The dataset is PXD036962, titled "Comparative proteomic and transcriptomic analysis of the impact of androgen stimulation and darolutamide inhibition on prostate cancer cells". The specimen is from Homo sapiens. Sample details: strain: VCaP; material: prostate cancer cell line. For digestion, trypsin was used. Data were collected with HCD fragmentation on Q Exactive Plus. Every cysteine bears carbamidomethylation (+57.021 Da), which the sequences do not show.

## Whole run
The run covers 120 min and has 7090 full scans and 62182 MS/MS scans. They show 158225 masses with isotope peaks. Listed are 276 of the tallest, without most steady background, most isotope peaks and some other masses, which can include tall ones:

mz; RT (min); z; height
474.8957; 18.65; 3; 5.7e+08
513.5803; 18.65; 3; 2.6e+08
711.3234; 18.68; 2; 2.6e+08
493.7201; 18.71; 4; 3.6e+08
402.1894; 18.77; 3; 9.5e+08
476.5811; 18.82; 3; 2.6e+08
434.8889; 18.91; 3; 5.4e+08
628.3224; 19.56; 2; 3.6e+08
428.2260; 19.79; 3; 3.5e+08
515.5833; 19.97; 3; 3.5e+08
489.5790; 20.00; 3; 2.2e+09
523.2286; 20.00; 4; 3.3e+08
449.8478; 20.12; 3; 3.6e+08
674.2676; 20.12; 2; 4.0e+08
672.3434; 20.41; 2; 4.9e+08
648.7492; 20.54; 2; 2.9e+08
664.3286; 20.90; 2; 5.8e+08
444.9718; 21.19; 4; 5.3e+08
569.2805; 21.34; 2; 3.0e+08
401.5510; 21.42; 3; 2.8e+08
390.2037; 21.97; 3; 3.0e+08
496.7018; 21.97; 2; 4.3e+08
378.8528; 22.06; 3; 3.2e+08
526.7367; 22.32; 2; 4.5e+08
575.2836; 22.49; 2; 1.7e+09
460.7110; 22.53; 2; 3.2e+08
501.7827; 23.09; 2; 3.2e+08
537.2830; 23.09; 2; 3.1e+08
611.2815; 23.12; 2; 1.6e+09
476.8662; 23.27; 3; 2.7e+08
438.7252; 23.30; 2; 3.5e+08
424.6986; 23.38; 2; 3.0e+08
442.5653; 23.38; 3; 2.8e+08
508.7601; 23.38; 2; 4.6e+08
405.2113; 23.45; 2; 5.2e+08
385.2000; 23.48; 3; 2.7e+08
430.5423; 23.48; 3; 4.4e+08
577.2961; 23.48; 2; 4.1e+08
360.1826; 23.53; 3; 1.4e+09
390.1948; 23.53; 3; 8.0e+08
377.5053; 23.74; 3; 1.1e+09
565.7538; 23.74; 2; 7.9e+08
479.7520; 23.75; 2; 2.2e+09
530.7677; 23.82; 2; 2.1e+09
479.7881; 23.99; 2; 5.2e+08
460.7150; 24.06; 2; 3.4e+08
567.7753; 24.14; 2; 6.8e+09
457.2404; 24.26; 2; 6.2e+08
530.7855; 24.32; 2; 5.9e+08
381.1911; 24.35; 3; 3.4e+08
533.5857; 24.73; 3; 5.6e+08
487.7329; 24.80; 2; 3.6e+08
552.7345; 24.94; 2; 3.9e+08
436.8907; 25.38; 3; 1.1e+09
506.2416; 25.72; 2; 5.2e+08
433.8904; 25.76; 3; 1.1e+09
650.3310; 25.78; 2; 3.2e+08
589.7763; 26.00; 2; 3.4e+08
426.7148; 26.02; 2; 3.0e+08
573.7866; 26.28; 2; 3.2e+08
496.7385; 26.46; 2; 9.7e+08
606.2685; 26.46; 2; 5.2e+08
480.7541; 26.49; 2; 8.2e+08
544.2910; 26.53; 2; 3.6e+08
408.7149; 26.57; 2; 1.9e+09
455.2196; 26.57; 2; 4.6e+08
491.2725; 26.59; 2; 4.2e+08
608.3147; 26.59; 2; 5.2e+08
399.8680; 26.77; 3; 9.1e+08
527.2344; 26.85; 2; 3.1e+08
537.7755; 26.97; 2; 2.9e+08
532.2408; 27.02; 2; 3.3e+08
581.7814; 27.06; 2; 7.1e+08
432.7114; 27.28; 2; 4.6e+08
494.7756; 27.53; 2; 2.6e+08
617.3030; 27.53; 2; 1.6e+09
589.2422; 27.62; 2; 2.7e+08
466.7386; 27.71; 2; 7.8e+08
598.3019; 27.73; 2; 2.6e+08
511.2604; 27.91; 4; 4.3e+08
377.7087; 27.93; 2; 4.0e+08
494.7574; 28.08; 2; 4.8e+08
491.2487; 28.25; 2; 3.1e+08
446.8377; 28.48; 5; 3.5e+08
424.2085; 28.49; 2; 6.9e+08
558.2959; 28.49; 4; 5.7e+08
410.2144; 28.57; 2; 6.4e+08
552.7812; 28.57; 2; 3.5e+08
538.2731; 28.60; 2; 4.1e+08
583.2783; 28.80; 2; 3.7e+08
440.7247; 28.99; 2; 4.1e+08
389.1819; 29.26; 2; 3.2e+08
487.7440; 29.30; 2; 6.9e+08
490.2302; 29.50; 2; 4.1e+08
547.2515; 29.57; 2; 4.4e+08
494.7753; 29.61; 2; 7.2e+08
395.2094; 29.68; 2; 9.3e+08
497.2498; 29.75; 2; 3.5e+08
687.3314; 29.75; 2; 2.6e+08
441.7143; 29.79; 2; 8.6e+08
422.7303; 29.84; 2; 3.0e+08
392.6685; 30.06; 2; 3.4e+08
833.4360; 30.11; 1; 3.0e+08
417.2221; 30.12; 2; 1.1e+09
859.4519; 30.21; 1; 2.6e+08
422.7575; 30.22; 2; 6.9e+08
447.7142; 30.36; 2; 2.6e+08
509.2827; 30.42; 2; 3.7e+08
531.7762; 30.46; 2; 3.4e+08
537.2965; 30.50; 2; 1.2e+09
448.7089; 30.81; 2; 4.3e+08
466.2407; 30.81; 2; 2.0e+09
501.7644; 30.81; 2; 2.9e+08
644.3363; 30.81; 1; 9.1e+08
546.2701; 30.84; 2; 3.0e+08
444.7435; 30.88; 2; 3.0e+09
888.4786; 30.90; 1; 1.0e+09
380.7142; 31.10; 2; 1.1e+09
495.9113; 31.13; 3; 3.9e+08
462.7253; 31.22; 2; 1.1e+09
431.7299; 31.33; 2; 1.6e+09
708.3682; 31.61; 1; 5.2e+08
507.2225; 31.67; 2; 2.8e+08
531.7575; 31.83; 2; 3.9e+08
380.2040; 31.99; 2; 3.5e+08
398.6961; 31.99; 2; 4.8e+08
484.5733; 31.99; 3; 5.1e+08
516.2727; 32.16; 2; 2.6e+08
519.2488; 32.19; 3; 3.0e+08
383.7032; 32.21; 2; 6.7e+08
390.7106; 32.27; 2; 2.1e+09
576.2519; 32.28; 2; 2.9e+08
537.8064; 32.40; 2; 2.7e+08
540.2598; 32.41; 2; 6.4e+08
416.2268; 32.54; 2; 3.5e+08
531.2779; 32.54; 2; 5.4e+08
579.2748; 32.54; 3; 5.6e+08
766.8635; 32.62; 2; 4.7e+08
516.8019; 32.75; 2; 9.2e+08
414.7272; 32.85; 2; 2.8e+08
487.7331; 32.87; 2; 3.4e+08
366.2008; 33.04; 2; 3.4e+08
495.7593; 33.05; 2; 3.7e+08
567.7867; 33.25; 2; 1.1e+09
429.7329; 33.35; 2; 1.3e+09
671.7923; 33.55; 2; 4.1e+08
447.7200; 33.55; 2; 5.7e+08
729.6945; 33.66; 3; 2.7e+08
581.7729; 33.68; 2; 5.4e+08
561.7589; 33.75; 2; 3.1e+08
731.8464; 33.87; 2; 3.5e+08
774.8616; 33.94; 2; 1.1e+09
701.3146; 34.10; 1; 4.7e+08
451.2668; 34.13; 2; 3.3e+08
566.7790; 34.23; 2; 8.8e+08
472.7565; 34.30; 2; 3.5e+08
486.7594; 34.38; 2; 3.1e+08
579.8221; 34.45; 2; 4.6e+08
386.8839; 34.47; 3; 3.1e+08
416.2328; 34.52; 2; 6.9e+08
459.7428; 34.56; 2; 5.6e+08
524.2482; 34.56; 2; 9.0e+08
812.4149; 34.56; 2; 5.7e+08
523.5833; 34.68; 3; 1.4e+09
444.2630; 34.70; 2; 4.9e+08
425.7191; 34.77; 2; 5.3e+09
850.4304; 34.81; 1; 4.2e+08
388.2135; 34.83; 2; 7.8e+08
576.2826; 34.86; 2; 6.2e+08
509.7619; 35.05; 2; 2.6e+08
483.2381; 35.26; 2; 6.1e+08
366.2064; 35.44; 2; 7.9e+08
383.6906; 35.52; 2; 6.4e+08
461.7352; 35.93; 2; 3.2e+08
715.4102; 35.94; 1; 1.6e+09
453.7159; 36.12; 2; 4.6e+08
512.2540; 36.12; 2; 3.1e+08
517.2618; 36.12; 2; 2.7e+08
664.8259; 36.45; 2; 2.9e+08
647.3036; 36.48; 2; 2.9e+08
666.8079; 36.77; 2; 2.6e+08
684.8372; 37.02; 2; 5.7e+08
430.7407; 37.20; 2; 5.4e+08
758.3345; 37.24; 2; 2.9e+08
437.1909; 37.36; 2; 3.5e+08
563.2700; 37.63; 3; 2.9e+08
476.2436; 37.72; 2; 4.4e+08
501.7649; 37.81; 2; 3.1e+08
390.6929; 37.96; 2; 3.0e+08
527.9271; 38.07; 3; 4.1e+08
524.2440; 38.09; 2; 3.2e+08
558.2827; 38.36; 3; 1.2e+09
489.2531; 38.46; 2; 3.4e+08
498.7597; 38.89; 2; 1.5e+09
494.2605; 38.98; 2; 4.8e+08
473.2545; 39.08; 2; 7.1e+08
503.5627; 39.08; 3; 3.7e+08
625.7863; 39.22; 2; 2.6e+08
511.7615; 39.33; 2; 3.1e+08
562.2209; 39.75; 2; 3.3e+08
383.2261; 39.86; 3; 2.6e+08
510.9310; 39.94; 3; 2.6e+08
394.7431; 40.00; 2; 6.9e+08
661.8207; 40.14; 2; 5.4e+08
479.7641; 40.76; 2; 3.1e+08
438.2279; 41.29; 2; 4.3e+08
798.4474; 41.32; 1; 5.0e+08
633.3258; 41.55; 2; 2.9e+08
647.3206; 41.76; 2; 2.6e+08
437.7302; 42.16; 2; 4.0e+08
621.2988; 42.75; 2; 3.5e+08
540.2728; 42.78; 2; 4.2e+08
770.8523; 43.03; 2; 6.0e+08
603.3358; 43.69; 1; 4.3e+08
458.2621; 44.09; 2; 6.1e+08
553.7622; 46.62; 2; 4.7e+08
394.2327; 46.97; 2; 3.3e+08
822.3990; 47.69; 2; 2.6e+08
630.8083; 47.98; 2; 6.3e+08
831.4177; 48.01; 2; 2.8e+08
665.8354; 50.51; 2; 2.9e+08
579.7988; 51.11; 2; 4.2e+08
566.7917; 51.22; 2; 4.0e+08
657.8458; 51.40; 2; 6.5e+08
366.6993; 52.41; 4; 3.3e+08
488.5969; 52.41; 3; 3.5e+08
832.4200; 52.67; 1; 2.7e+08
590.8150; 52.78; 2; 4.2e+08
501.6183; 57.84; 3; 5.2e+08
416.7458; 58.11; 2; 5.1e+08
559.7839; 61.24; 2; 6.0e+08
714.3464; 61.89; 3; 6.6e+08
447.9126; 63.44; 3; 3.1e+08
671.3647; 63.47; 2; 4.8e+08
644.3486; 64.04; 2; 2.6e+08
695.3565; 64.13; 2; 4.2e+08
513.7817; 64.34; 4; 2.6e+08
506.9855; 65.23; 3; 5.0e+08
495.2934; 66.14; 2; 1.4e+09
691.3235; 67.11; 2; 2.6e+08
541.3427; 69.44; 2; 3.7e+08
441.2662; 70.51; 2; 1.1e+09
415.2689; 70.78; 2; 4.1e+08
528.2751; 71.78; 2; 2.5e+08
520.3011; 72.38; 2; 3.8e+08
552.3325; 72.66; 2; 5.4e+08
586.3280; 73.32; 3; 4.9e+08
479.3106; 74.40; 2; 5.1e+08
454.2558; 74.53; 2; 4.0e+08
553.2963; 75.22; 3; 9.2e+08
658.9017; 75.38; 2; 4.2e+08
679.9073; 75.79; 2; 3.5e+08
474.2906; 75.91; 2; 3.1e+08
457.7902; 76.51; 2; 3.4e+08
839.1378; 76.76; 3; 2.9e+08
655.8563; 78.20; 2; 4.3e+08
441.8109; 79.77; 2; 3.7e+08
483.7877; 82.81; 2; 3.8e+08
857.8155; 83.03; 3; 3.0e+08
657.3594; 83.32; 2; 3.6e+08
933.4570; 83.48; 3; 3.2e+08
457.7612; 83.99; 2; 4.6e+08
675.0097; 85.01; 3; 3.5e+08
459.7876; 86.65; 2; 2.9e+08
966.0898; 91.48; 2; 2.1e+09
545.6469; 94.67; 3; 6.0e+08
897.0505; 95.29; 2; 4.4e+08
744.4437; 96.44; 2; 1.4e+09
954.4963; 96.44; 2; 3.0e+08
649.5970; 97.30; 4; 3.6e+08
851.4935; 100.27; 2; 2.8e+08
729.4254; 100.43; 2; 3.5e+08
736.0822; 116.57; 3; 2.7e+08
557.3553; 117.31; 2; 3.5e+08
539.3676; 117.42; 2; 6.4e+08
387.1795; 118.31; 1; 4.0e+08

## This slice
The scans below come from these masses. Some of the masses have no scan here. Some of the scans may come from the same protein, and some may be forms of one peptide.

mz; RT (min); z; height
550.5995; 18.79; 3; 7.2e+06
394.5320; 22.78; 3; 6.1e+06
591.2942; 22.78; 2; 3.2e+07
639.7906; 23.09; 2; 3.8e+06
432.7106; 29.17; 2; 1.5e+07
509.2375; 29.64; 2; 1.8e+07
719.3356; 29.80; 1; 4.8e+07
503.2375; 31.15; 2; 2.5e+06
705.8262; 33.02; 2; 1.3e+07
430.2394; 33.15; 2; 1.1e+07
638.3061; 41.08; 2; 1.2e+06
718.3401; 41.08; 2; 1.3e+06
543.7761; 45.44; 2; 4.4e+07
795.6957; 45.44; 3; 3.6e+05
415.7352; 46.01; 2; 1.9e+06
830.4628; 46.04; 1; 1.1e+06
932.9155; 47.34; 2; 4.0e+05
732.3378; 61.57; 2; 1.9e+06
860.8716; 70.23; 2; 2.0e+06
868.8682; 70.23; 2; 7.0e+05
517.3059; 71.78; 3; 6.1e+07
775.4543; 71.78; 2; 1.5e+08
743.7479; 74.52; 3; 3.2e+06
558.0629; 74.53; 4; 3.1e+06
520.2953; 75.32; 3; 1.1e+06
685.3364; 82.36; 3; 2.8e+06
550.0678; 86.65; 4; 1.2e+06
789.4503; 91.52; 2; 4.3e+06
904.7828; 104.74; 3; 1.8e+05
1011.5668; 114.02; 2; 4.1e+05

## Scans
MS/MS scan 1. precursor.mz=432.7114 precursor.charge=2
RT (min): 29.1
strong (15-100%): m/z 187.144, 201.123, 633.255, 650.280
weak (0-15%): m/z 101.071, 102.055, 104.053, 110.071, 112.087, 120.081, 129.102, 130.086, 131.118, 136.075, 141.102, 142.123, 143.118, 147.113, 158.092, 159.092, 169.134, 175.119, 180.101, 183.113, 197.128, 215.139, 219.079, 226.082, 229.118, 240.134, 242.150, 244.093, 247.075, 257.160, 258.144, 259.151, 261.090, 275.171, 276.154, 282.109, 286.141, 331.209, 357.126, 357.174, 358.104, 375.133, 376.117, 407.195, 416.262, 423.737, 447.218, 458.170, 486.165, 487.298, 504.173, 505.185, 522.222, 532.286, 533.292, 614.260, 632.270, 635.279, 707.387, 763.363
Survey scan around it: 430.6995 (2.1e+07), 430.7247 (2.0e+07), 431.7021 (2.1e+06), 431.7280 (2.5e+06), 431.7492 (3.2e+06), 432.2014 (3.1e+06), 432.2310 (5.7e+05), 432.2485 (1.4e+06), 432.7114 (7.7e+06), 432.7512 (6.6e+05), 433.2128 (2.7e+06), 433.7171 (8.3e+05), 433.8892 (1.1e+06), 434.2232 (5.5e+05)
ID: TLQDMEK [secure, 99%]
Peak annotations: 147.113 y1, 276.154 y2, 407.195 y3, 522.222 y4, 650.280 y5, 763.363 y6, 215.139 b2, 129.102 y1-H2O, 130.086 y1-NH3, 258.144 y2-H2O, 632.270 y5-H2O, 633.255 y5-NH3, 197.128 b2-H2O, 187.144 a2, 219.079 int. DM-CO, 242.150 int. LQ, 244.093 int. QD, 247.075 int. DM, 261.090 int. ME, 357.174 int. LQD, 358.104 int. DME-H2O, 375.133 int. QDM, 376.117 int. DME, 504.173 int. QDME, 101.071 immonium Q, 102.055 immonium E, 104.053 immonium M

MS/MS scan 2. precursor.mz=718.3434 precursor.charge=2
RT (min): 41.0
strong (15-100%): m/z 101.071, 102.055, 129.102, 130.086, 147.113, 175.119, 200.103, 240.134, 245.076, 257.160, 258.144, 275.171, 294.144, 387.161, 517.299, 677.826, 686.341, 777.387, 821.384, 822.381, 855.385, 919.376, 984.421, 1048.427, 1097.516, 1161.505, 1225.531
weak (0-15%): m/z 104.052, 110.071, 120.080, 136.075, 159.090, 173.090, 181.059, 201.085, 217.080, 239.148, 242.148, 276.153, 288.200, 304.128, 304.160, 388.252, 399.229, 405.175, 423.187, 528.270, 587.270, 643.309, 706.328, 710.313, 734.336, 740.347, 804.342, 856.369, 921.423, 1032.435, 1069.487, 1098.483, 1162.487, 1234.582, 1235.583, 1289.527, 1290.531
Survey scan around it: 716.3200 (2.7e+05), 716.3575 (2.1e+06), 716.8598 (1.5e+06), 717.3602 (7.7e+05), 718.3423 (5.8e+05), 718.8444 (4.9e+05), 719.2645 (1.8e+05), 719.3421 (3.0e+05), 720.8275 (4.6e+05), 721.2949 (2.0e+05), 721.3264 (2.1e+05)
ID: RIEEM(+15.99)EDELQK [secure, 99%]
Peak annotations: 147.113 y1, 275.171 y2, 388.252 y3, 517.299 y4, 399.229 b3, 528.270 b4, 804.342 b6, 919.376 b7, 1048.427 b8, 1161.505 b9, 129.102 y1-H2O, 130.086 y1-NH3, 257.160 y2-H2O, 258.144 y2-NH3, 855.385 b7-CH4SO, 984.421 b8-CH4SO, 686.341 precursor-CH4SO²⁺, 101.071 immonium Q, 102.055 immonium E, 104.052 immonium M

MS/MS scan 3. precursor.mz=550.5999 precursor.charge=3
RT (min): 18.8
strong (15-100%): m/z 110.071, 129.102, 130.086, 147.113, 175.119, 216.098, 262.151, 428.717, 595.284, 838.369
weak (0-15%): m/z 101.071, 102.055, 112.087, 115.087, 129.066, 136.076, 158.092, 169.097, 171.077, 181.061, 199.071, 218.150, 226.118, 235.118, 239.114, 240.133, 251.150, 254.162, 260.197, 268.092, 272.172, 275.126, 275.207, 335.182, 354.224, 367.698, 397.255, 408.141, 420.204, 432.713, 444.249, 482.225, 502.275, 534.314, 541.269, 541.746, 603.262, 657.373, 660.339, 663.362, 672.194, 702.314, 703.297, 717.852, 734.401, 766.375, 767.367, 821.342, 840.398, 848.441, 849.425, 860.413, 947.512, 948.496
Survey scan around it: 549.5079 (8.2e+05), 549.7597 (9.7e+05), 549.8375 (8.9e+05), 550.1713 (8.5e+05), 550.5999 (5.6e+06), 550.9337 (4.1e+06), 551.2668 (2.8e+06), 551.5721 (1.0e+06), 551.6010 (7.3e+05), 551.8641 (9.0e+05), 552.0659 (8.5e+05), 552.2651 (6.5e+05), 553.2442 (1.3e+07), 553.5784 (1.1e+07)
ID: TNN(+0.98)DKEVNAEHHIK [probable, 85%]; TNNDKEVN(+0.98)AEHHIK [outside chance, 15%]
The doubt is over which residue is modified.
Peak annotations for the leading candidate: 147.113 y1, 260.197 y2, 397.255 y3, 534.314 y4, 663.362 y5, 734.401 y6, 367.698 y6²⁺, 848.441 y7, 947.512 y8, 660.339 y11²⁺, 717.852 y12²⁺, 216.098 b2, 703.297 b6, 129.102 y1-H2O, 130.086 y1-NH3, 199.071 b2-NH3, 102.055 immonium E, 110.071 immonium H

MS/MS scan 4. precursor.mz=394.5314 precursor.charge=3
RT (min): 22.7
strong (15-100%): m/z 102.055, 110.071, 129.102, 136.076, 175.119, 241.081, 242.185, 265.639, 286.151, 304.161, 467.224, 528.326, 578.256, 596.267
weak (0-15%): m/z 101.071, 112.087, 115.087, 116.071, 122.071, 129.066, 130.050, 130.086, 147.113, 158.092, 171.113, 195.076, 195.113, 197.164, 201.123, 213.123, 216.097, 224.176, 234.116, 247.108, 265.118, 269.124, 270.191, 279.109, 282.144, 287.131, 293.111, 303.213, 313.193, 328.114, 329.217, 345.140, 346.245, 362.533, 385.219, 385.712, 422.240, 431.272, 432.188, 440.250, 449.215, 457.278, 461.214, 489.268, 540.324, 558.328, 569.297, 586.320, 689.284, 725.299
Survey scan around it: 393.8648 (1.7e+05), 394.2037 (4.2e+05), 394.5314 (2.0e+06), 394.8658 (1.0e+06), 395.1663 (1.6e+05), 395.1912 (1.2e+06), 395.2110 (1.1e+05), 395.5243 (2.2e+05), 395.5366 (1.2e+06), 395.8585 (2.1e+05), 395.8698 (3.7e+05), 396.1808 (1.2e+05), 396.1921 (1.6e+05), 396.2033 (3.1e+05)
ID: KLSQEEYER [secure, 99%]
Peak annotations: 175.119 y1, 304.161 y2, 467.224 y3, 234.116 y3²⁺, 596.267 y4, 242.185 b2, 329.217 b3, 457.278 b4, 586.320 b5, 158.092 y1-NH3, 286.151 y2-H2O, 287.131 y2-NH3, 449.215 y3-H2O, 578.256 y4-H2O, 224.176 b2-H2O, 440.250 b4-NH3, 569.297 b5-NH3, 558.328 a5, 201.123 int. LS, 216.097 int. SQ, 265.118 int. EY-CO, 293.111 int. EY, 345.140 int. SQE, 101.071 immonium Q, 102.055 immonium E, 112.087 immonium R-NH3, 136.076 immonium Y

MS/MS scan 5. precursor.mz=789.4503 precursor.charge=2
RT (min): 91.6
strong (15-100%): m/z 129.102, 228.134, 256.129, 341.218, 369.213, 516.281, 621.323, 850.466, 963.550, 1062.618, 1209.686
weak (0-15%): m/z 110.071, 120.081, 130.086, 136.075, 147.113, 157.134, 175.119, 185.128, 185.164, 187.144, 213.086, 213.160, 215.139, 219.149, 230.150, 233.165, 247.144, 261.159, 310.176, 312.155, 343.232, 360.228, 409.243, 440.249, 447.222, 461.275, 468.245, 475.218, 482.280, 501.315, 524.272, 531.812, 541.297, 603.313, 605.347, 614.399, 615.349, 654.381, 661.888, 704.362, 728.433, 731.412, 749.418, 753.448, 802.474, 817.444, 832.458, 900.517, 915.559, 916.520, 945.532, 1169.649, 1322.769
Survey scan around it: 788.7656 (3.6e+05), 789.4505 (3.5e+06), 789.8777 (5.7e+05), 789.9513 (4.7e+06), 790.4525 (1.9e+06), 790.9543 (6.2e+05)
ID: (+27.99)-NILFVITKPDVYK [probable, 90%]
Peak annotations: 147.113 y1, 310.176 y2, 409.243 y3, 524.272 y4, 621.323 y5, 749.418 y6, 850.466 y7, 963.550 y8, 482.280 y8²⁺, 1062.618 y9, 531.812 y9²⁺, 1209.686 y10, 605.347 y10²⁺, 1322.769 y11, 661.888 y11²⁺, 256.129 b2, 369.213 b3, 516.281 b4, 615.349 b5, 728.433 b6, 1169.649 b10, 129.102 y1-H2O, 130.086 y1-NH3, 603.313 y5-H2O, 731.412 y6-H2O, 832.458 y7-H2O, 945.532 y8-H2O, 228.134 a2, 341.218 a3, 185.164 int. VI-CO, 187.144 int. IT-CO, 213.086 int. PD, 213.160 int. VI, 215.139 int. IT, 219.149 int. FV-CO, 230.150 int. TK, 233.165 int. LF-CO, 247.144 int. FV, 261.159 int. LF, 312.155 int. PDV, 343.232 int. ITK, 360.228 int. LFV, 440.249 int. KPDV, 461.275 int. FVIT, 475.218 int. PDVY, 120.081 immonium F, 136.075 immonium Y

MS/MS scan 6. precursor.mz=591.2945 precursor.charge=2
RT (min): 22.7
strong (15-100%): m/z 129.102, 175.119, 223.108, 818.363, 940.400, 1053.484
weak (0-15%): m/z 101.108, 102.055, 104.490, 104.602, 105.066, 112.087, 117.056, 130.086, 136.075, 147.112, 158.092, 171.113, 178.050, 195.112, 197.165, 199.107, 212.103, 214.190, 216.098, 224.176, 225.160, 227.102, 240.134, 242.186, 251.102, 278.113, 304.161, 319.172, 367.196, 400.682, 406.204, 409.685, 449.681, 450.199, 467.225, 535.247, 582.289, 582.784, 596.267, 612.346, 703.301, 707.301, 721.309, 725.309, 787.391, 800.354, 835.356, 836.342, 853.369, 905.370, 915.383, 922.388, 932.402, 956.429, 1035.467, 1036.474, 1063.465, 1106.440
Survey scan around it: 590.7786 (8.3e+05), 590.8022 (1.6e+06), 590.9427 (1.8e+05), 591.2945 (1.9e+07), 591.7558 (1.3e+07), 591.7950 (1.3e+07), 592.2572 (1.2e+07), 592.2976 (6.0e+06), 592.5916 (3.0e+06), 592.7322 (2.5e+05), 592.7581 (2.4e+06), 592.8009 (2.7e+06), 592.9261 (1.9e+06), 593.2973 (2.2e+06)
The same neutral mass as scan 4, at another charge and at about the same time. Shared peaks include that scan's b2, y1, y2, y3 and y4.
ID: KLSQEEYER [secure, 99%]
Peak annotations: 175.119 y1, 304.161 y2, 467.225 y3, 596.267 y4, 725.309 y5, 853.369 y6, 940.400 y7, 1053.484 y8, 242.186 b2, 158.092 y1-NH3, 450.199 y3-NH3, 707.301 y5-H2O, 835.356 y6-H2O, 836.342 y6-NH3, 922.388 y7-H2O, 1035.467 y8-H2O, 224.176 b2-H2O, 225.160 b2-NH3, 101.108 a1, 214.190 a2, 582.289 precursor-H2O²⁺, 582.784 precursor-NH3²⁺, 216.098 int. SQ, 102.055 immonium E, 112.087 immonium R-NH3, 136.075 immonium Y, 1036.474 y8-H2O+i
Probable second peptide in the scan: SYNPEGESSGR/2 at m/z 591.75, with 251.102 b2, 319.172 y3, 406.204 y4, 535.247 y5, 721.309 y7, 818.363 y8, 932.402 y9

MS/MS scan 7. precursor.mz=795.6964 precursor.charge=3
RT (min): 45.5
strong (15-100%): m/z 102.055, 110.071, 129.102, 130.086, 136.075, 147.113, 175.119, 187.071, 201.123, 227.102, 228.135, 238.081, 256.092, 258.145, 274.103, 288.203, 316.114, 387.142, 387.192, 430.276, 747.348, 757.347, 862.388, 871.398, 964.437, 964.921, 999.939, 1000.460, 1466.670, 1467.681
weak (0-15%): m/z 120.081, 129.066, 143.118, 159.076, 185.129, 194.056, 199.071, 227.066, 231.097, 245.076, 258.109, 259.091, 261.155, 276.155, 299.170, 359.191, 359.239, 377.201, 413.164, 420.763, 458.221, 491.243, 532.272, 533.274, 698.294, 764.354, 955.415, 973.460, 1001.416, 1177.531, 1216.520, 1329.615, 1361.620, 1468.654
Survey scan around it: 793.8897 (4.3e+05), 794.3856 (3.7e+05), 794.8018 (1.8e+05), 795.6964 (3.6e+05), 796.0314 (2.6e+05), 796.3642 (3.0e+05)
ID: (+27.99)-TSGLAGEPEGELSKEDHENTEK [probable, 90%]
Peak annotations: 147.113 y1, 276.155 y2, 377.201 y3, 491.243 y4, 757.347 y6, 1001.416 y8, 1216.520 y10, 1329.615 y11, 871.398 y15²⁺, 964.437 y17²⁺, 999.939 y18²⁺, 274.103 b3, 387.192 b4, 458.221 b5, 129.102 y1-H2O, 130.086 y1-NH3, 258.145 y2-H2O, 359.191 y3-H2O, 862.388 y15-H2O²⁺, 955.415 y17-H2O²⁺, 199.071 b2-H2O, 256.092 b3-H2O, 102.055 a1, 129.066 int. AG, 159.076 int. GE-CO, 185.129 int. LA, 187.071 int. GE, 201.123 int. LS, 227.066 int. ED-H2O, 227.102 int. EP, 231.097 int. TE, 245.076 int. ED, 258.109 int. AGE, 299.170 int. GLAG, 316.114 int. EGE, 413.164 int. GEPE, 110.071 immonium H

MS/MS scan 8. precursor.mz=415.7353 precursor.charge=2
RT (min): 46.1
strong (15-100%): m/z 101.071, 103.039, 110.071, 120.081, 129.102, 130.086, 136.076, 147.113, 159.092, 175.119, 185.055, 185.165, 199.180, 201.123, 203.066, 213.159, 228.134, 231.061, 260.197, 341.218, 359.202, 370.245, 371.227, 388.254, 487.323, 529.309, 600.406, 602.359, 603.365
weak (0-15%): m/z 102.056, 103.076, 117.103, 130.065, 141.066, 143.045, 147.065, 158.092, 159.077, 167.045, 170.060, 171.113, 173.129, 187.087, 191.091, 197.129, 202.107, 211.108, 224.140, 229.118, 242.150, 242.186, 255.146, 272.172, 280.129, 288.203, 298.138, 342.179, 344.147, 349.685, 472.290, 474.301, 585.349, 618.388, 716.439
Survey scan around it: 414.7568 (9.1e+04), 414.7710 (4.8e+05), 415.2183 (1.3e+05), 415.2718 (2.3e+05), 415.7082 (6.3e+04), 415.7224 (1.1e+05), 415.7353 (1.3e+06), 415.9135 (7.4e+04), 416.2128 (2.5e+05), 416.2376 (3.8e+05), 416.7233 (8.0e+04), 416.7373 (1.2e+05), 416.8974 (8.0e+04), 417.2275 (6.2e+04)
ID: DDIVQLK [secure, 99%]
Peak annotations: 147.113 y1, 260.197 y2, 388.254 y3, 487.323 y4, 600.406 y5, 231.061 b2, 344.147 b3, 129.102 y1-H2O, 130.086 y1-NH3, 242.186 y2-H2O, 370.245 y3-H2O, 371.227 y3-NH3, 203.066 a2, 341.218 int. IVQ, 101.071 immonium Q

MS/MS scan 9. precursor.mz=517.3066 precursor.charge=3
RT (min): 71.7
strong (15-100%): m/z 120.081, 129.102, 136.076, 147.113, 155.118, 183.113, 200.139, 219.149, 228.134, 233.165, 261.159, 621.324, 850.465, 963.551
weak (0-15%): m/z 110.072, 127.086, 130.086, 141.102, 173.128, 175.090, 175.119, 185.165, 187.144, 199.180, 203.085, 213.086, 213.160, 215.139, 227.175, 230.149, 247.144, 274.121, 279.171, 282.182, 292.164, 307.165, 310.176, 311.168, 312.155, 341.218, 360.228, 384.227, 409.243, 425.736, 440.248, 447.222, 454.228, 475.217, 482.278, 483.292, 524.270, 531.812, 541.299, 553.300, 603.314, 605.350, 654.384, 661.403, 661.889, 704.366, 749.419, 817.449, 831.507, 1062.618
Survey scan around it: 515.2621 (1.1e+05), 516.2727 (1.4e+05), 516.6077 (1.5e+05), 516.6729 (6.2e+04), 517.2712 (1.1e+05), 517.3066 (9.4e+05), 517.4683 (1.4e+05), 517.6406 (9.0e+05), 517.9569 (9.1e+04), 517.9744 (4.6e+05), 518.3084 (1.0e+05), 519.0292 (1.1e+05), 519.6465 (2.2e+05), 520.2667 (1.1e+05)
Relative to scan 5, the neutral mass is about 27.99 Da lighter. Recurring here: that scan's y6, y7, y8, y8²⁺, y9, y9²⁺, y10²⁺ and y11²⁺. Moved by the same mass: that scan's b2 to 228.134, b3 to 341.218.
ID: NILFVITKPDVYK [secure, 99%]
Peak annotations: 147.113 y1, 310.176 y2, 409.243 y3, 524.270 y4, 621.324 y5, 311.168 y5²⁺, 749.419 y6, 850.465 y7, 425.736 y7²⁺, 963.551 y8, 482.278 y8²⁺, 1062.618 y9, 531.812 y9²⁺, 605.350 y10²⁺, 661.889 y11²⁺, 228.134 b2, 341.218 b3, 129.102 y1-H2O, 130.086 y1-NH3, 292.164 y2-H2O, 603.314 y5-H2O, 200.139 a2, 185.165 int. VI-CO, 187.144 int. IT-CO, 199.180 int. IL-CO, 213.086 int. PD, 213.160 int. VI, 215.139 int. IT, 219.149 int. FV-CO, 227.175 int. IL, 230.149 int. TK, 233.165 int. LF-CO, 247.144 int. FV, 261.159 int. LF, 312.155 int. PDV, 360.228 int. LFV, 440.248 int. KPDV, 475.217 int. PDVY, 120.081 immonium F, 136.076 immonium Y

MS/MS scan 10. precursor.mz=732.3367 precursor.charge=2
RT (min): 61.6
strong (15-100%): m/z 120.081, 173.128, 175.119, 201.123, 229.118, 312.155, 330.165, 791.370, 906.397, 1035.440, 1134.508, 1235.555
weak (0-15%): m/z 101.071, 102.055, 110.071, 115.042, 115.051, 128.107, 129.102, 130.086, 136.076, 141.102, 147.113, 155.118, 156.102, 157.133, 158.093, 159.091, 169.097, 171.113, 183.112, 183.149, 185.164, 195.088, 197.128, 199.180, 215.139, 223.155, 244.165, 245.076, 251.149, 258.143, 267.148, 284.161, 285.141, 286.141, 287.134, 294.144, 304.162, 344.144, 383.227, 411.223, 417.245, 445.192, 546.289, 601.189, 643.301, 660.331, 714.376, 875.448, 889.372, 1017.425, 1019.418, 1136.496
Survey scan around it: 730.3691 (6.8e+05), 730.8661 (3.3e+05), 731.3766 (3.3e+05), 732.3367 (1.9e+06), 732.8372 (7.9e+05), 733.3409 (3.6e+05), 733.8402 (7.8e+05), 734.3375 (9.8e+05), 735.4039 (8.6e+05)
ID: DITVEDMNELER [secure, 99%]
Peak annotations: 175.119 y1, 304.162 y2, 417.245 y3, 546.289 y4, 660.331 y5, 791.370 y6, 906.397 y7, 1035.440 y8, 1134.508 y9, 1235.555 y10, 229.118 b2, 330.165 b3, 158.093 y1-NH3, 287.134 y2-NH3, 643.301 y5-NH3, 889.372 y7-NH3, 445.192 y7-NH3²⁺, 1017.425 y8-H2O, 312.155 b3-H2O, 411.223 b4-H2O, 201.123 a2, 197.128 int. IT-H2O, 215.139 int. IT, 245.076 int. ED, 344.144 int. VED, 102.055 immonium E

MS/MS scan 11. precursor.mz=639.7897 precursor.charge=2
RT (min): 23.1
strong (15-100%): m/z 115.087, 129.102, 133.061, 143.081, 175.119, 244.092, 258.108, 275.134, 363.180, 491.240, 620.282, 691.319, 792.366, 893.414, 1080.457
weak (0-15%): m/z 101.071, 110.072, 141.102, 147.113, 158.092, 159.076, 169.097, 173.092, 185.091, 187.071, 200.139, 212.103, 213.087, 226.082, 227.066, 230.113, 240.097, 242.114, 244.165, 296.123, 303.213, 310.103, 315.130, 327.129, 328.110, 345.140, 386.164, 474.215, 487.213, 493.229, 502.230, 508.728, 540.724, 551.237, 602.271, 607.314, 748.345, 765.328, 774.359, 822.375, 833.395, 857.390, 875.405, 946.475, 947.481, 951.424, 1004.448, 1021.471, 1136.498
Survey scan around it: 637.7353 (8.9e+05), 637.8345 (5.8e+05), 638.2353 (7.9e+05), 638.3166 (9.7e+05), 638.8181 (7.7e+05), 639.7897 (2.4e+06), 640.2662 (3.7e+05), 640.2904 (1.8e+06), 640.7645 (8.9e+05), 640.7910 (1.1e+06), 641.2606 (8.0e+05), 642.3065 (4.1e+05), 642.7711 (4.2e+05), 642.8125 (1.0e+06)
ID: AADQTTAEQGMR [secure, 99%]
Peak annotations: 175.119 y1, 363.180 y3, 491.240 y4, 620.282 y5, 691.319 y6, 792.366 y7, 893.414 y8, 1021.471 y9, 1136.498 y10, 143.081 b2, 258.108 b3, 386.164 b4, 487.213 b5, 158.092 y1-NH3, 474.215 y4-NH3, 602.271 y5-H2O, 774.359 y7-H2O, 875.405 y8-H2O, 1004.448 y9-NH3, 502.230 y9-H2O²⁺, 240.097 b3-H2O, 115.087 a2, 230.113 a3, 159.076 int. AD-CO, 173.092 int. TA, 187.071 int. AD, 244.092 int. DQ, 315.130 int. ADQ, 327.129 int. DQT-H2O, 345.140 int. DQT, 101.071 immonium Q

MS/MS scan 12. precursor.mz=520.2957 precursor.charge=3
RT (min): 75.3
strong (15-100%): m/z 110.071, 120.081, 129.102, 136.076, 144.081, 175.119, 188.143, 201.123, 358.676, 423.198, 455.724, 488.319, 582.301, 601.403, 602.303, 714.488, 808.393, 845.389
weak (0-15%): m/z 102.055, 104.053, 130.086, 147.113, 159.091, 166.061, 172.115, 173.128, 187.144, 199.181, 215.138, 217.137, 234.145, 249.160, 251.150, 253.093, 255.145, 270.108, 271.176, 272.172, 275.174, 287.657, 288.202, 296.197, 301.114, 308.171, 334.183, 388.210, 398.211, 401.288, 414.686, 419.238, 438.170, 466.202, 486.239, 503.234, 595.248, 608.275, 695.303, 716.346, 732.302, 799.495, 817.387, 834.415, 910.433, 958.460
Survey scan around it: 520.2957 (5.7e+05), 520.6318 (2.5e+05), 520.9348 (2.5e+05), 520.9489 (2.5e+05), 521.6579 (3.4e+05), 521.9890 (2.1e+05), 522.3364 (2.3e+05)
ID: IHHDVNELLSLLR [secure, 99%]
Peak annotations: 175.119 y1, 288.202 y2, 401.288 y3, 488.319 y4, 601.403 y5, 714.488 y6, 251.150 b2, 388.210 b3, 503.234 b4, 602.303 b5, 716.346 b6, 358.676 b6²⁺, 845.389 b7, 423.198 b7²⁺, 271.176 y2-NH3, 414.686 b7-NH3²⁺, 173.128 int. LS-CO, 201.123 int. LS, 253.093 int. HD, 466.202 int. HDVN, 102.055 immonium E, 110.071 immonium H

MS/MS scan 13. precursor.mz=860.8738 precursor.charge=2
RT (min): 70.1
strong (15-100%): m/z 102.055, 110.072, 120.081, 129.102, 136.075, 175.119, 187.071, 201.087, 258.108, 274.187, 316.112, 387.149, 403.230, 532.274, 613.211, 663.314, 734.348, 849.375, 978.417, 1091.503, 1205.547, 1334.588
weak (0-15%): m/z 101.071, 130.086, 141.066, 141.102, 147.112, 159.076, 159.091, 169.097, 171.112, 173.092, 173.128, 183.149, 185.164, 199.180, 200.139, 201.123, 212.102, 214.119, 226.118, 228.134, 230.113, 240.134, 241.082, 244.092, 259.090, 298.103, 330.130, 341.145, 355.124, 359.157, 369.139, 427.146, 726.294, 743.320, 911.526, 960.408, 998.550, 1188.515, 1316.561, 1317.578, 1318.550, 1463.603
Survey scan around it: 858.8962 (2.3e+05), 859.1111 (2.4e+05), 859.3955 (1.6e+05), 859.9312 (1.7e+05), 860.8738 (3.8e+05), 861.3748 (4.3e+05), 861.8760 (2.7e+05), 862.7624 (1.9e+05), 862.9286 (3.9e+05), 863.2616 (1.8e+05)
ID: ADAEENLEDAMEEVR [secure, 99%]
Peak annotations: 175.119 y1, 274.187 y2, 403.230 y3, 532.274 y4, 663.314 y5, 734.348 y6, 849.375 y7, 978.417 y8, 1091.503 y9, 1205.547 y10, 1334.588 y11, 187.071 b2, 258.108 b3, 387.149 b4, 743.320 b7, 960.408 y8-H2O, 1188.515 y10-NH3, 369.139 b4-H2O, 613.211 b6-NH3, 726.294 b7-NH3, 159.076 a2, 230.113 a3, 359.157 a4, 173.092 int. AE-CO, 200.139 int. NL-CO, 201.087 int. AE, 228.134 int. NL, 241.082 int. EE-H2O, 244.092 int. EN, 259.090 int. EE, 298.103 int. DAE-H2O, 316.112 int. DAE, 330.130 int. AEE, 102.055 immonium E

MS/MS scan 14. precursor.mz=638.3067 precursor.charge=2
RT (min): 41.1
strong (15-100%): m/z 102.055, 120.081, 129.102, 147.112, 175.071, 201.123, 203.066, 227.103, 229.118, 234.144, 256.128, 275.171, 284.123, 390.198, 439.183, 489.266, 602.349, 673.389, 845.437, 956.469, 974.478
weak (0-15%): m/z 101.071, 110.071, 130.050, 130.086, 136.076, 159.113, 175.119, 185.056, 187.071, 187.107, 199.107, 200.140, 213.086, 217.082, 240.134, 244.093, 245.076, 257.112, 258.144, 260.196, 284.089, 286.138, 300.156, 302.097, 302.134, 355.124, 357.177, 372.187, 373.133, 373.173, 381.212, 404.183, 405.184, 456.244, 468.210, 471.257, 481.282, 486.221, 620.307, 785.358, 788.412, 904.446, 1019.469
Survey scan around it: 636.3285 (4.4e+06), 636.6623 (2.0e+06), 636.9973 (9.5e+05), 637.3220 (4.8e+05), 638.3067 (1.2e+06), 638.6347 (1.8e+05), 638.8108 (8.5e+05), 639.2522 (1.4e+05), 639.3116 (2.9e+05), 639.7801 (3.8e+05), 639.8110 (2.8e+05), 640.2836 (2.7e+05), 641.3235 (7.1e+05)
ID: DSVEGDALVN(+0.98)GAK [secure, 99%]
Peak annotations: 147.112 y1, 275.171 y3, 390.198 y4, 489.266 y5, 602.349 y6, 673.389 y7, 788.412 y8, 845.437 y9, 974.478 y10, 203.066 b2, 302.134 b3, 129.102 y1-H2O, 130.086 y1-NH3, 200.140 y2-H2O, 201.123 y2-NH3, 258.144 y3-NH3, 372.187 y4-H2O, 373.173 y4-NH3, 956.469 y10-H2O, 185.056 b2-H2O, 284.123 b3-H2O, 175.071 a2, 159.113 int. SV-CO, 187.071 int. EG, 187.107 int. SV, 229.118 int. VE, 244.093 int. GDA, 284.089 int. EGD-H2O, 286.138 int. VEG, 300.156 int. DAL, 302.097 int. EGD, 357.177 int. GDAL, 373.133 int. EGDA, 102.055 immonium E

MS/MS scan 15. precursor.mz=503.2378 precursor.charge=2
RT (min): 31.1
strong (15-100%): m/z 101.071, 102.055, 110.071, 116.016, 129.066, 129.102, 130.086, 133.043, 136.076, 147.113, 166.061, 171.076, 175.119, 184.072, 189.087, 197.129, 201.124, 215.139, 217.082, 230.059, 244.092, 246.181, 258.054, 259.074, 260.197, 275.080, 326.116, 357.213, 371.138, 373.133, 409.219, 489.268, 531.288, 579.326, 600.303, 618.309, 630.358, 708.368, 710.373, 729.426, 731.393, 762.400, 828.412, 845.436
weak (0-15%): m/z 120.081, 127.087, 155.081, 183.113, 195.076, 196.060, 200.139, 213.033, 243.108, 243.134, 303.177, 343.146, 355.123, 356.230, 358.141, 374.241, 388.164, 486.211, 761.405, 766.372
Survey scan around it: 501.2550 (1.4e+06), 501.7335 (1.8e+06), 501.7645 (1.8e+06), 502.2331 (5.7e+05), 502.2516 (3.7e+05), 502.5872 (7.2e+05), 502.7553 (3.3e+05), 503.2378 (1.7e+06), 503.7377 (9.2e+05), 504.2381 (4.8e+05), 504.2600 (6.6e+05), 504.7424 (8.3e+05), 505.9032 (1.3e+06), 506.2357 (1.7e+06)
ID: CNLEDQVK [secure, 99%]
Peak annotations: 147.113 y1, 246.181 y2, 374.241 y3, 489.268 y4, 618.309 y5, 731.393 y6, 845.436 y7, 275.080 b2, 388.164 b3, 129.102 y1-H2O, 130.086 y1-NH3, 356.230 y3-H2O, 357.213 y3-NH3, 600.303 y5-H2O, 828.412 y7-NH3, 258.054 b2-NH3, 371.138 b3-NH3, 133.043 a1, 355.123 int. EDQ-H2O, 373.133 int. EDQ, 101.071 immonium Q, 102.055 immonium E

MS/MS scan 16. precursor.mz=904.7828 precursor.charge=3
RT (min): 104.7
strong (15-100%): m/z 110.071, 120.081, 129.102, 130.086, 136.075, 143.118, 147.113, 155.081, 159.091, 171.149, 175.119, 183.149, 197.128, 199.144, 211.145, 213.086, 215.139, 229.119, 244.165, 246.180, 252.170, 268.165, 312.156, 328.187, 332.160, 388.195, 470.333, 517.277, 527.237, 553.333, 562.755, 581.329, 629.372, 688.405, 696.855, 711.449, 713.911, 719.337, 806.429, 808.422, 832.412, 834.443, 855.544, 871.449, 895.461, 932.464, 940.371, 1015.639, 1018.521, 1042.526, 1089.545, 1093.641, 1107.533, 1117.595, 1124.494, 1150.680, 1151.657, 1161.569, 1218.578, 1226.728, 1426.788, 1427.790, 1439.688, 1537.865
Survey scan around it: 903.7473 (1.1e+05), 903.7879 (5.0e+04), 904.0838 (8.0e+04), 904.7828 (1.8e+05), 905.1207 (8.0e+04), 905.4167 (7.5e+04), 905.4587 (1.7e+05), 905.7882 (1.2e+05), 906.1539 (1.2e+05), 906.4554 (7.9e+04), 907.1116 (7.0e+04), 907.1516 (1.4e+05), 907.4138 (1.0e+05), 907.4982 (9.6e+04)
ID: AM(+15.99)AHADPTELALSGLEAFSFDYIVK [probable, 90%]
Peak annotations: 147.113 y1, 246.180 y2, 871.449 y7, 1018.521 y8, 1089.545 y9, 940.371 b9, 527.237 b10²⁺, 1124.494 b11, 562.755 b11²⁺, 129.102 y1-H2O, 130.086 y1-NH3, 155.081 b2-CH4SO, 110.071 immonium H, 120.081 immonium F, 136.075 immonium Y

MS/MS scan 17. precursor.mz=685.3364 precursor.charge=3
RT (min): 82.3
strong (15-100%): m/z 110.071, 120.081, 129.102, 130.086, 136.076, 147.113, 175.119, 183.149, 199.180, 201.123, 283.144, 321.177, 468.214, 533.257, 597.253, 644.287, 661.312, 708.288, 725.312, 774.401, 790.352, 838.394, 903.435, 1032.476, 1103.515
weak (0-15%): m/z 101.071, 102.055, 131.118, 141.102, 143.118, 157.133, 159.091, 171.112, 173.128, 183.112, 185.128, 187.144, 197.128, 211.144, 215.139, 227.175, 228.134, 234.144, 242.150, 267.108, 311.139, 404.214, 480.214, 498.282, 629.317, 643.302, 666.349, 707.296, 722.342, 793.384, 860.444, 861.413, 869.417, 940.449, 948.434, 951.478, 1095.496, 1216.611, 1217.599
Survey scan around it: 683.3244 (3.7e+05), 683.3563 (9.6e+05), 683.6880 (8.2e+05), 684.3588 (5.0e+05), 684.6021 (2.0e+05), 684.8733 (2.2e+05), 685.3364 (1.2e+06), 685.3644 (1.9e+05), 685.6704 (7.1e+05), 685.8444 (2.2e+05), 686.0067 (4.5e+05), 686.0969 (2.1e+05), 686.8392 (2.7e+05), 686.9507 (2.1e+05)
ID: YFNVHELEALLQEM(+15.99)SSK [secure, 99%]
Peak annotations: 147.113 y1, 234.144 y2, 321.177 y3, 468.214 y4, 597.253 y5, 725.312 y6, 838.394 y7, 951.478 y8, 311.139 b2, 661.312 b5, 790.352 b6, 903.435 b7, 1032.476 b8, 1103.515 b9, 1216.611 b10, 129.102 y1-H2O, 130.086 y1-NH3, 404.214 y4-CH4SO, 533.257 y5-CH4SO, 707.296 y6-H2O, 708.288 y6-NH3, 774.401 y7-CH4SO, 643.302 b5-H2O, 644.287 b5-NH3, 283.144 a2, 157.133 int. AL-CO, 185.128 int. AL, 199.180 int. LL-CO, 227.175 int. LL, 242.150 int. LQ, 267.108 int. HE, 101.071 immonium Q, 102.055 immonium E, 110.071 immonium H, 120.081 immonium F, 136.076 immonium Y

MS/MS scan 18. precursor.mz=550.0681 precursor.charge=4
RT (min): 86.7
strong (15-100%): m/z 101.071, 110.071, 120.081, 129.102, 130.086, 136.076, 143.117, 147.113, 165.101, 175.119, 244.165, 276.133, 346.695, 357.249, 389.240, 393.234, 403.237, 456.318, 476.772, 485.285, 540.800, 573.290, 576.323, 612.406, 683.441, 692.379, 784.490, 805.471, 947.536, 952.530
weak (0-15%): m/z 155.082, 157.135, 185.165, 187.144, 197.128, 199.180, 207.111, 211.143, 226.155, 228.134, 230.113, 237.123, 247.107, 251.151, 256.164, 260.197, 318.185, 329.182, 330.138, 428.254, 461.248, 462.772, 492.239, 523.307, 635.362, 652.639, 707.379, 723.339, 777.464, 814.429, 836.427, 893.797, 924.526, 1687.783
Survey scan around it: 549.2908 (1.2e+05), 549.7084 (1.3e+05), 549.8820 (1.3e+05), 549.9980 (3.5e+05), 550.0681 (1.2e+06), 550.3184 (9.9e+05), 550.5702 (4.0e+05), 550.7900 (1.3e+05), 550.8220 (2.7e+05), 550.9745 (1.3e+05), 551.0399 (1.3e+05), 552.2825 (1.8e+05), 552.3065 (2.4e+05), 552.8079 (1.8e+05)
ID: RVHLEGIFQAVYTAGVVLPK [secure, 99%]
Peak annotations: 147.113 y1, 244.165 y2, 357.249 y3, 456.318 y4, 612.406 y6, 683.441 y7, 784.490 y8, 393.234 b3, 635.362 b5, 318.185 b5²⁺, 692.379 b6, 346.695 b6²⁺, 805.471 b7, 403.237 b7²⁺, 952.530 b8, 476.772 b8²⁺, 540.800 b9²⁺, 576.323 b10²⁺, 707.379 b12²⁺, 129.102 y1-H2O, 130.086 y1-NH3, 226.155 y2-H2O, 120.081 b2-NH3²⁺, 211.143 int. LP, 228.134 int. AGV, 230.113 int. TAG, 251.151 int. HL, 256.164 int. GVV, 276.133 int. FQ, 329.182 int. TAGV, 101.071 immonium Q, 110.071 immonium H, 136.076 immonium Y

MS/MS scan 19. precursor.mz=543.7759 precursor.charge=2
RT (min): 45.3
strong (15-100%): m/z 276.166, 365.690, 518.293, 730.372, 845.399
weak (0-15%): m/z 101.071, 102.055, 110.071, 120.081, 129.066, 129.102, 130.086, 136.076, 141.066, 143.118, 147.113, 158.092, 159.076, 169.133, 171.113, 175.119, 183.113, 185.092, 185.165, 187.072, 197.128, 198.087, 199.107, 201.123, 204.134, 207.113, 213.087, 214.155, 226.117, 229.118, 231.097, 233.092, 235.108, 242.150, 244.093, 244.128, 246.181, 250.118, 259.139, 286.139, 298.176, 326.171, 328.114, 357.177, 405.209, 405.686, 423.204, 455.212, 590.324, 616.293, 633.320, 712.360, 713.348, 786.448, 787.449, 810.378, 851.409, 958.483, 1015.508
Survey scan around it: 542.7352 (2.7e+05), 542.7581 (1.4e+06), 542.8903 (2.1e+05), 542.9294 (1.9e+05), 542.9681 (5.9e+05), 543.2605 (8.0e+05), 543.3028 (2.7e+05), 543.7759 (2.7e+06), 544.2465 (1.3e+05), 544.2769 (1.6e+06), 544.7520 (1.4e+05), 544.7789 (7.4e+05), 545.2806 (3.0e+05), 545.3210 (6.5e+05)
ID: AGLDPDLETR [secure, 99%]
Peak annotations: 175.119 y1, 276.166 y2, 405.209 y3, 518.293 y4, 633.320 y5, 730.372 y6, 365.690 y6²⁺, 845.399 y7, 423.204 y7²⁺, 958.483 y8, 1015.508 y9, 129.066 b2, 242.150 b3, 357.177 b4, 158.092 y1-NH3, 259.139 y2-NH3, 616.293 y5-NH3, 712.360 y6-H2O, 713.348 y6-NH3, 101.071 a2, 214.155 a3, 143.118 int. GL-CO, 171.113 int. GL, 185.092 int. DP-CO, 201.123 int. LD-CO, 213.087 int. DP, 229.118 int. LD, 231.097 int. ET, 286.139 int. GLD, 326.171 int. LDP, 328.114 int. DPD, 455.212 int. PDLE, 102.055 immonium E

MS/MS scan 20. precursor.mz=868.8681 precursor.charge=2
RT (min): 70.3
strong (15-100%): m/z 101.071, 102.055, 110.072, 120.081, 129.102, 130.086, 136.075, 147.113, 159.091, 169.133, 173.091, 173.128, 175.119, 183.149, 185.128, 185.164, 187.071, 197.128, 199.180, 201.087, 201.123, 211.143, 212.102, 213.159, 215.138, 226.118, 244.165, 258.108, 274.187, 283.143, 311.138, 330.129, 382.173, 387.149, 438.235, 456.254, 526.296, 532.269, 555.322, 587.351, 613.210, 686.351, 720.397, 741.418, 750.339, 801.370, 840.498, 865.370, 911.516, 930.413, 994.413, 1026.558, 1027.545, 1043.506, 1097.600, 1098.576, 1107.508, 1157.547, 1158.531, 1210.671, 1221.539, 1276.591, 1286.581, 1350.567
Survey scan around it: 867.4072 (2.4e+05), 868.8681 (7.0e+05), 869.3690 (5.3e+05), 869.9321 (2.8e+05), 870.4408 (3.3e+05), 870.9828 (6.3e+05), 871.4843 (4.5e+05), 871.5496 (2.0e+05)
Against scan 13, this peptide measures about 15.99 Da heavier. Recurring here: that scan's b2, b3, b4, y1, y2 and y4. Moved by the same mass: that scan's y6 to 750.339, y7 to 865.370, y8 to 994.413, y9 to 1107.508, y10 to 1221.539.
ID: ADAEENLEDAM(+15.99)EEVR [secure, 99%]
Peak annotations: 175.119 y1, 274.187 y2, 532.269 y4, 750.339 y6, 865.370 y7, 994.413 y8, 1107.508 y9, 1221.539 y10, 1350.567 y11, 187.071 b2, 258.108 b3, 387.149 b4, 801.370 y7-CH4SO, 930.413 y8-CH4SO, 1157.547 y10-CH4SO, 1286.581 y11-CH4SO, 613.210 b6-NH3, 330.129 int. AEE, 102.055 immonium E

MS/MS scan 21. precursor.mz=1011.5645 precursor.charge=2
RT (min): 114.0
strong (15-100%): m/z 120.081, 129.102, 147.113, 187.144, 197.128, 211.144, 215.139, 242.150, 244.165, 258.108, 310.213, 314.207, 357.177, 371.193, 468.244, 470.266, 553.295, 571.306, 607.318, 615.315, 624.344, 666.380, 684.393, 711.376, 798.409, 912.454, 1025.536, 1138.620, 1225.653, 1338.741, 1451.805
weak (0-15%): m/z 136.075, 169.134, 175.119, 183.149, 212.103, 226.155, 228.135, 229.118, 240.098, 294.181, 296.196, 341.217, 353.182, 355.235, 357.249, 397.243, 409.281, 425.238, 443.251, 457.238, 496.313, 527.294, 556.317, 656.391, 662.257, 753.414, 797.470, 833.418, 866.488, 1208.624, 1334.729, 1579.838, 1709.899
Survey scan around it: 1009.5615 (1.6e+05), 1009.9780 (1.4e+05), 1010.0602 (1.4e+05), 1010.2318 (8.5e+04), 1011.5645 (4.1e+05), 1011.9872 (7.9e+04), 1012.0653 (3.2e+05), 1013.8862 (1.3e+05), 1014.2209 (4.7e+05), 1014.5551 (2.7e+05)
ID: TLVEQLLSLLNSSPGPPTR [secure, 99%]
Peak annotations: 175.119 y1, 527.294 y5, 624.344 y6, 711.376 y7, 798.409 y8, 912.454 y9, 1025.536 y10, 1138.620 y11, 1225.653 y12, 1338.741 y13, 215.139 b2, 314.207 b3, 443.251 b4, 571.306 b5, 684.393 b6, 797.470 b7, 607.318 y6-NH3, 1208.624 y12-NH3, 197.128 b2-H2O, 296.196 b3-H2O, 425.238 b4-H2O, 553.295 b5-H2O, 666.380 b6-H2O, 187.144 a2, 228.135 int. LN, 229.118 int. VE, 240.098 int. EQ-H2O, 242.150 int. QL, 258.108 int. EQ, 341.217 int. LLN, 353.182 int. GPPT, 355.235 int. QLL, 357.177 int. VEQ, 371.193 int. EQL

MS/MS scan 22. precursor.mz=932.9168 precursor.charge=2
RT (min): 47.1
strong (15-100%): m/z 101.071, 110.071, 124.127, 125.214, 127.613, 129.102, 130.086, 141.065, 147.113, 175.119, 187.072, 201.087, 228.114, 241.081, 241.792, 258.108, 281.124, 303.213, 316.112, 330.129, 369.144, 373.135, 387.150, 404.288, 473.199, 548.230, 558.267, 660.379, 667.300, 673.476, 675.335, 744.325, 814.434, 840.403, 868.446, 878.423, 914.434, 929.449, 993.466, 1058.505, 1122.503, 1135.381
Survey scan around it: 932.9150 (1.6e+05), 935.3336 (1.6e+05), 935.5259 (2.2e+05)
Relative to scan 20, this peptide measures about 128.10 Da heavier. The peaks in common include scan 20's b2, b3 and b4. Moved by the same mass: that scan's y1 to 303.213 (y2 here), y4 to 660.379 (y5 here), y6 to 878.423 (y7 here), y7 to 993.466 (y8 here), y8 to 1122.503 (y9 here).
ID: ADAEENLEDAM(+15.99)EEVRK [secure, 99%]
Peak annotations: 147.113 y1, 303.213 y2, 660.379 y5, 878.423 y7, 993.466 y8, 1122.503 y9, 675.335 y11²⁺, 187.072 b2, 258.108 b3, 387.150 b4, 129.102 y1-H2O, 130.086 y1-NH3, 1058.505 y9-CH4SO, 369.144 b4-H2O, 316.112 int. DAE, 330.129 int. AEE, 373.135 int. EEN

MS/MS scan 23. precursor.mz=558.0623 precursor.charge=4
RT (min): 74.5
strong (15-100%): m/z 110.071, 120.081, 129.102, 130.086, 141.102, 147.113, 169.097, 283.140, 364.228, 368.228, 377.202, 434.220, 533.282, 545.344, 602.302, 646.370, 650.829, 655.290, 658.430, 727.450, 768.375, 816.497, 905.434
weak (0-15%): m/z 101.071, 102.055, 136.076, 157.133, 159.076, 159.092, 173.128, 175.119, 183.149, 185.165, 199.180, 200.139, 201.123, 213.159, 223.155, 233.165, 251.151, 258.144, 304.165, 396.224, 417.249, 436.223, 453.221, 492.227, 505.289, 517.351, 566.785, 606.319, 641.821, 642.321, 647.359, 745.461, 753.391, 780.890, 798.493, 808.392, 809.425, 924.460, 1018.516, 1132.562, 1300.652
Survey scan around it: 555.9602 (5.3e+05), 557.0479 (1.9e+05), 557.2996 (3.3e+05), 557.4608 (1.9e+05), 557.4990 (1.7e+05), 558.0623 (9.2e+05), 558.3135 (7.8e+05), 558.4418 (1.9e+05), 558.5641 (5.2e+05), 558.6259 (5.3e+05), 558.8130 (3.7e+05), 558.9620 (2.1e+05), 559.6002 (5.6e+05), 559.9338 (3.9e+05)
ID: KLVGFISAIPANIHIYDTEK [secure, 99%]
Peak annotations: 147.113 y1, 377.202 y3, 492.227 y4, 655.290 y5, 768.375 y6, 905.434 y7, 453.221 y7²⁺, 1018.516 y8, 1132.562 y9, 566.785 y9²⁺, 602.302 y10²⁺, 1300.652 y11, 650.829 y11²⁺, 434.220 y11³⁺, 545.344 b5, 658.430 b6, 745.461 b7, 816.497 b8, 129.102 y1-H2O, 130.086 y1-NH3, 258.144 y2-H2O, 641.821 y11-H2O²⁺, 642.321 y11-NH3²⁺, 727.450 b7-H2O, 364.228 b7-H2O²⁺, 798.493 b8-H2O, 517.351 a5, 141.102 int. PA-CO, 159.076 int. SA, 169.097 int. PA, 173.128 int. IS-CO, 185.165 int. LV-CO, 201.123 int. IS, 213.159 int. LV, 223.155 int. IH-CO, 251.151 int. IH, 283.140 int. PAN, 304.165 int. VGF, 396.224 int. IPAN, 417.249 int. LVGF, 533.282 int. PANIH, 646.370 int. PANIHI, 102.055 immonium E, 110.071 immonium H, 120.081 immonium F, 136.076 immonium Y

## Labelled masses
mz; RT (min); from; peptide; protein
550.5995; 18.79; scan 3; TNN(+0.98)DKEVNAEHHIK (site uncertain); MIA3
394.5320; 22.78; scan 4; KLSQEEYER; MIA3
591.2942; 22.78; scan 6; KLSQEEYER; MIA3
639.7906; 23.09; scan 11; AADQTTAEQGMR; GOLGA1
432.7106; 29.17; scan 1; TLQDMEK; MIA3
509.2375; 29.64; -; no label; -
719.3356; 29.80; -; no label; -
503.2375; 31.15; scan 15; CNLEDQVK; MIA3
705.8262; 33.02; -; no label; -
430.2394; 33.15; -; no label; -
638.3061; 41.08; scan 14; DSVEGDALVN(+0.98)GAK; MIA3
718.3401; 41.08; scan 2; RIEEM(+15.99)EDELQK; MIA3
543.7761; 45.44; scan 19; AGLDPDLETR; AARS2
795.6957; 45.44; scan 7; (+27.99)-TSGLAGEPEGELSKEDHENTEK; MIA3
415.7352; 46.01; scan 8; DDIVQLK; PUS10
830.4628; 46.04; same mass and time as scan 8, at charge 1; DDIVQLK; PUS10
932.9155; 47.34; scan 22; ADAEENLEDAM(+15.99)EEVRK; LMBRD2
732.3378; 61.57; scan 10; DITVEDMNELER; CCNY
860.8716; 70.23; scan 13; ADAEENLEDAMEEVR; LMBRD2
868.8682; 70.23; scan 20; ADAEENLEDAM(+15.99)EEVR; LMBRD2
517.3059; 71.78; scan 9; NILFVITKPDVYK; NACA (or a close relative)
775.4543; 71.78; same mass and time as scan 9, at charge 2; NILFVITKPDVYK; NACA (or a close relative)
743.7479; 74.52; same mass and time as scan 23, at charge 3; KLVGFISAIPANIHIYDTEK; NMT1
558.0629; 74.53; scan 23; KLVGFISAIPANIHIYDTEK; NMT1
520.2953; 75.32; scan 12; IHHDVNELLSLLR; TUBGCP2
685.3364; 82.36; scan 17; YFNVHELEALLQEM(+15.99)SSK; MIA3
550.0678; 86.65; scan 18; RVHLEGIFQAVYTAGVVLPK; NMT1
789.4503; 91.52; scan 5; (+27.99)-NILFVITKPDVYK; NACA (or a close relative)
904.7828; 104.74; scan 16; AM(+15.99)AHADPTELALSGLEAFSFDYIVK; TUBGCP2
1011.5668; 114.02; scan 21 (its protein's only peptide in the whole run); TLVEQLLSLLNSSPGPPTR; HEATR5A (rests on one peptide)

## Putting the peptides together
- Scans 1, 2, 3, 4, 6, 7, 14, 15 and 17: 8 peptides of Transport and Golgi organization protein 1 homolog (MIA3, Q5JRA6). These scans cover residues 161-167, 452-465, 593-605, 864-885, 942-958, 1486-1493, 1537-1545 and 1572-1582 of its 1907 residues.
- Scans 12 and 16: 2 peptides of Gamma-tubulin complex component 2 (TUBGCP2, Q9BSJ2). These scans cover residues 6-18 and 599-623 of its 902 residues.
- Scans 13, 20 and 22: 2 peptides of G-protein coupled receptor-associated protein LMBRD2 (LMBRD2, Q68DH5). These scans cover residues 238-253 of its 695 residues.
- Scans 18 and 23: 2 peptides of Glycylpeptide N-tetradecanoyltransferase 1 (NMT1, P30419). These scans cover residues 221-240 and 270-289 of its 496 residues.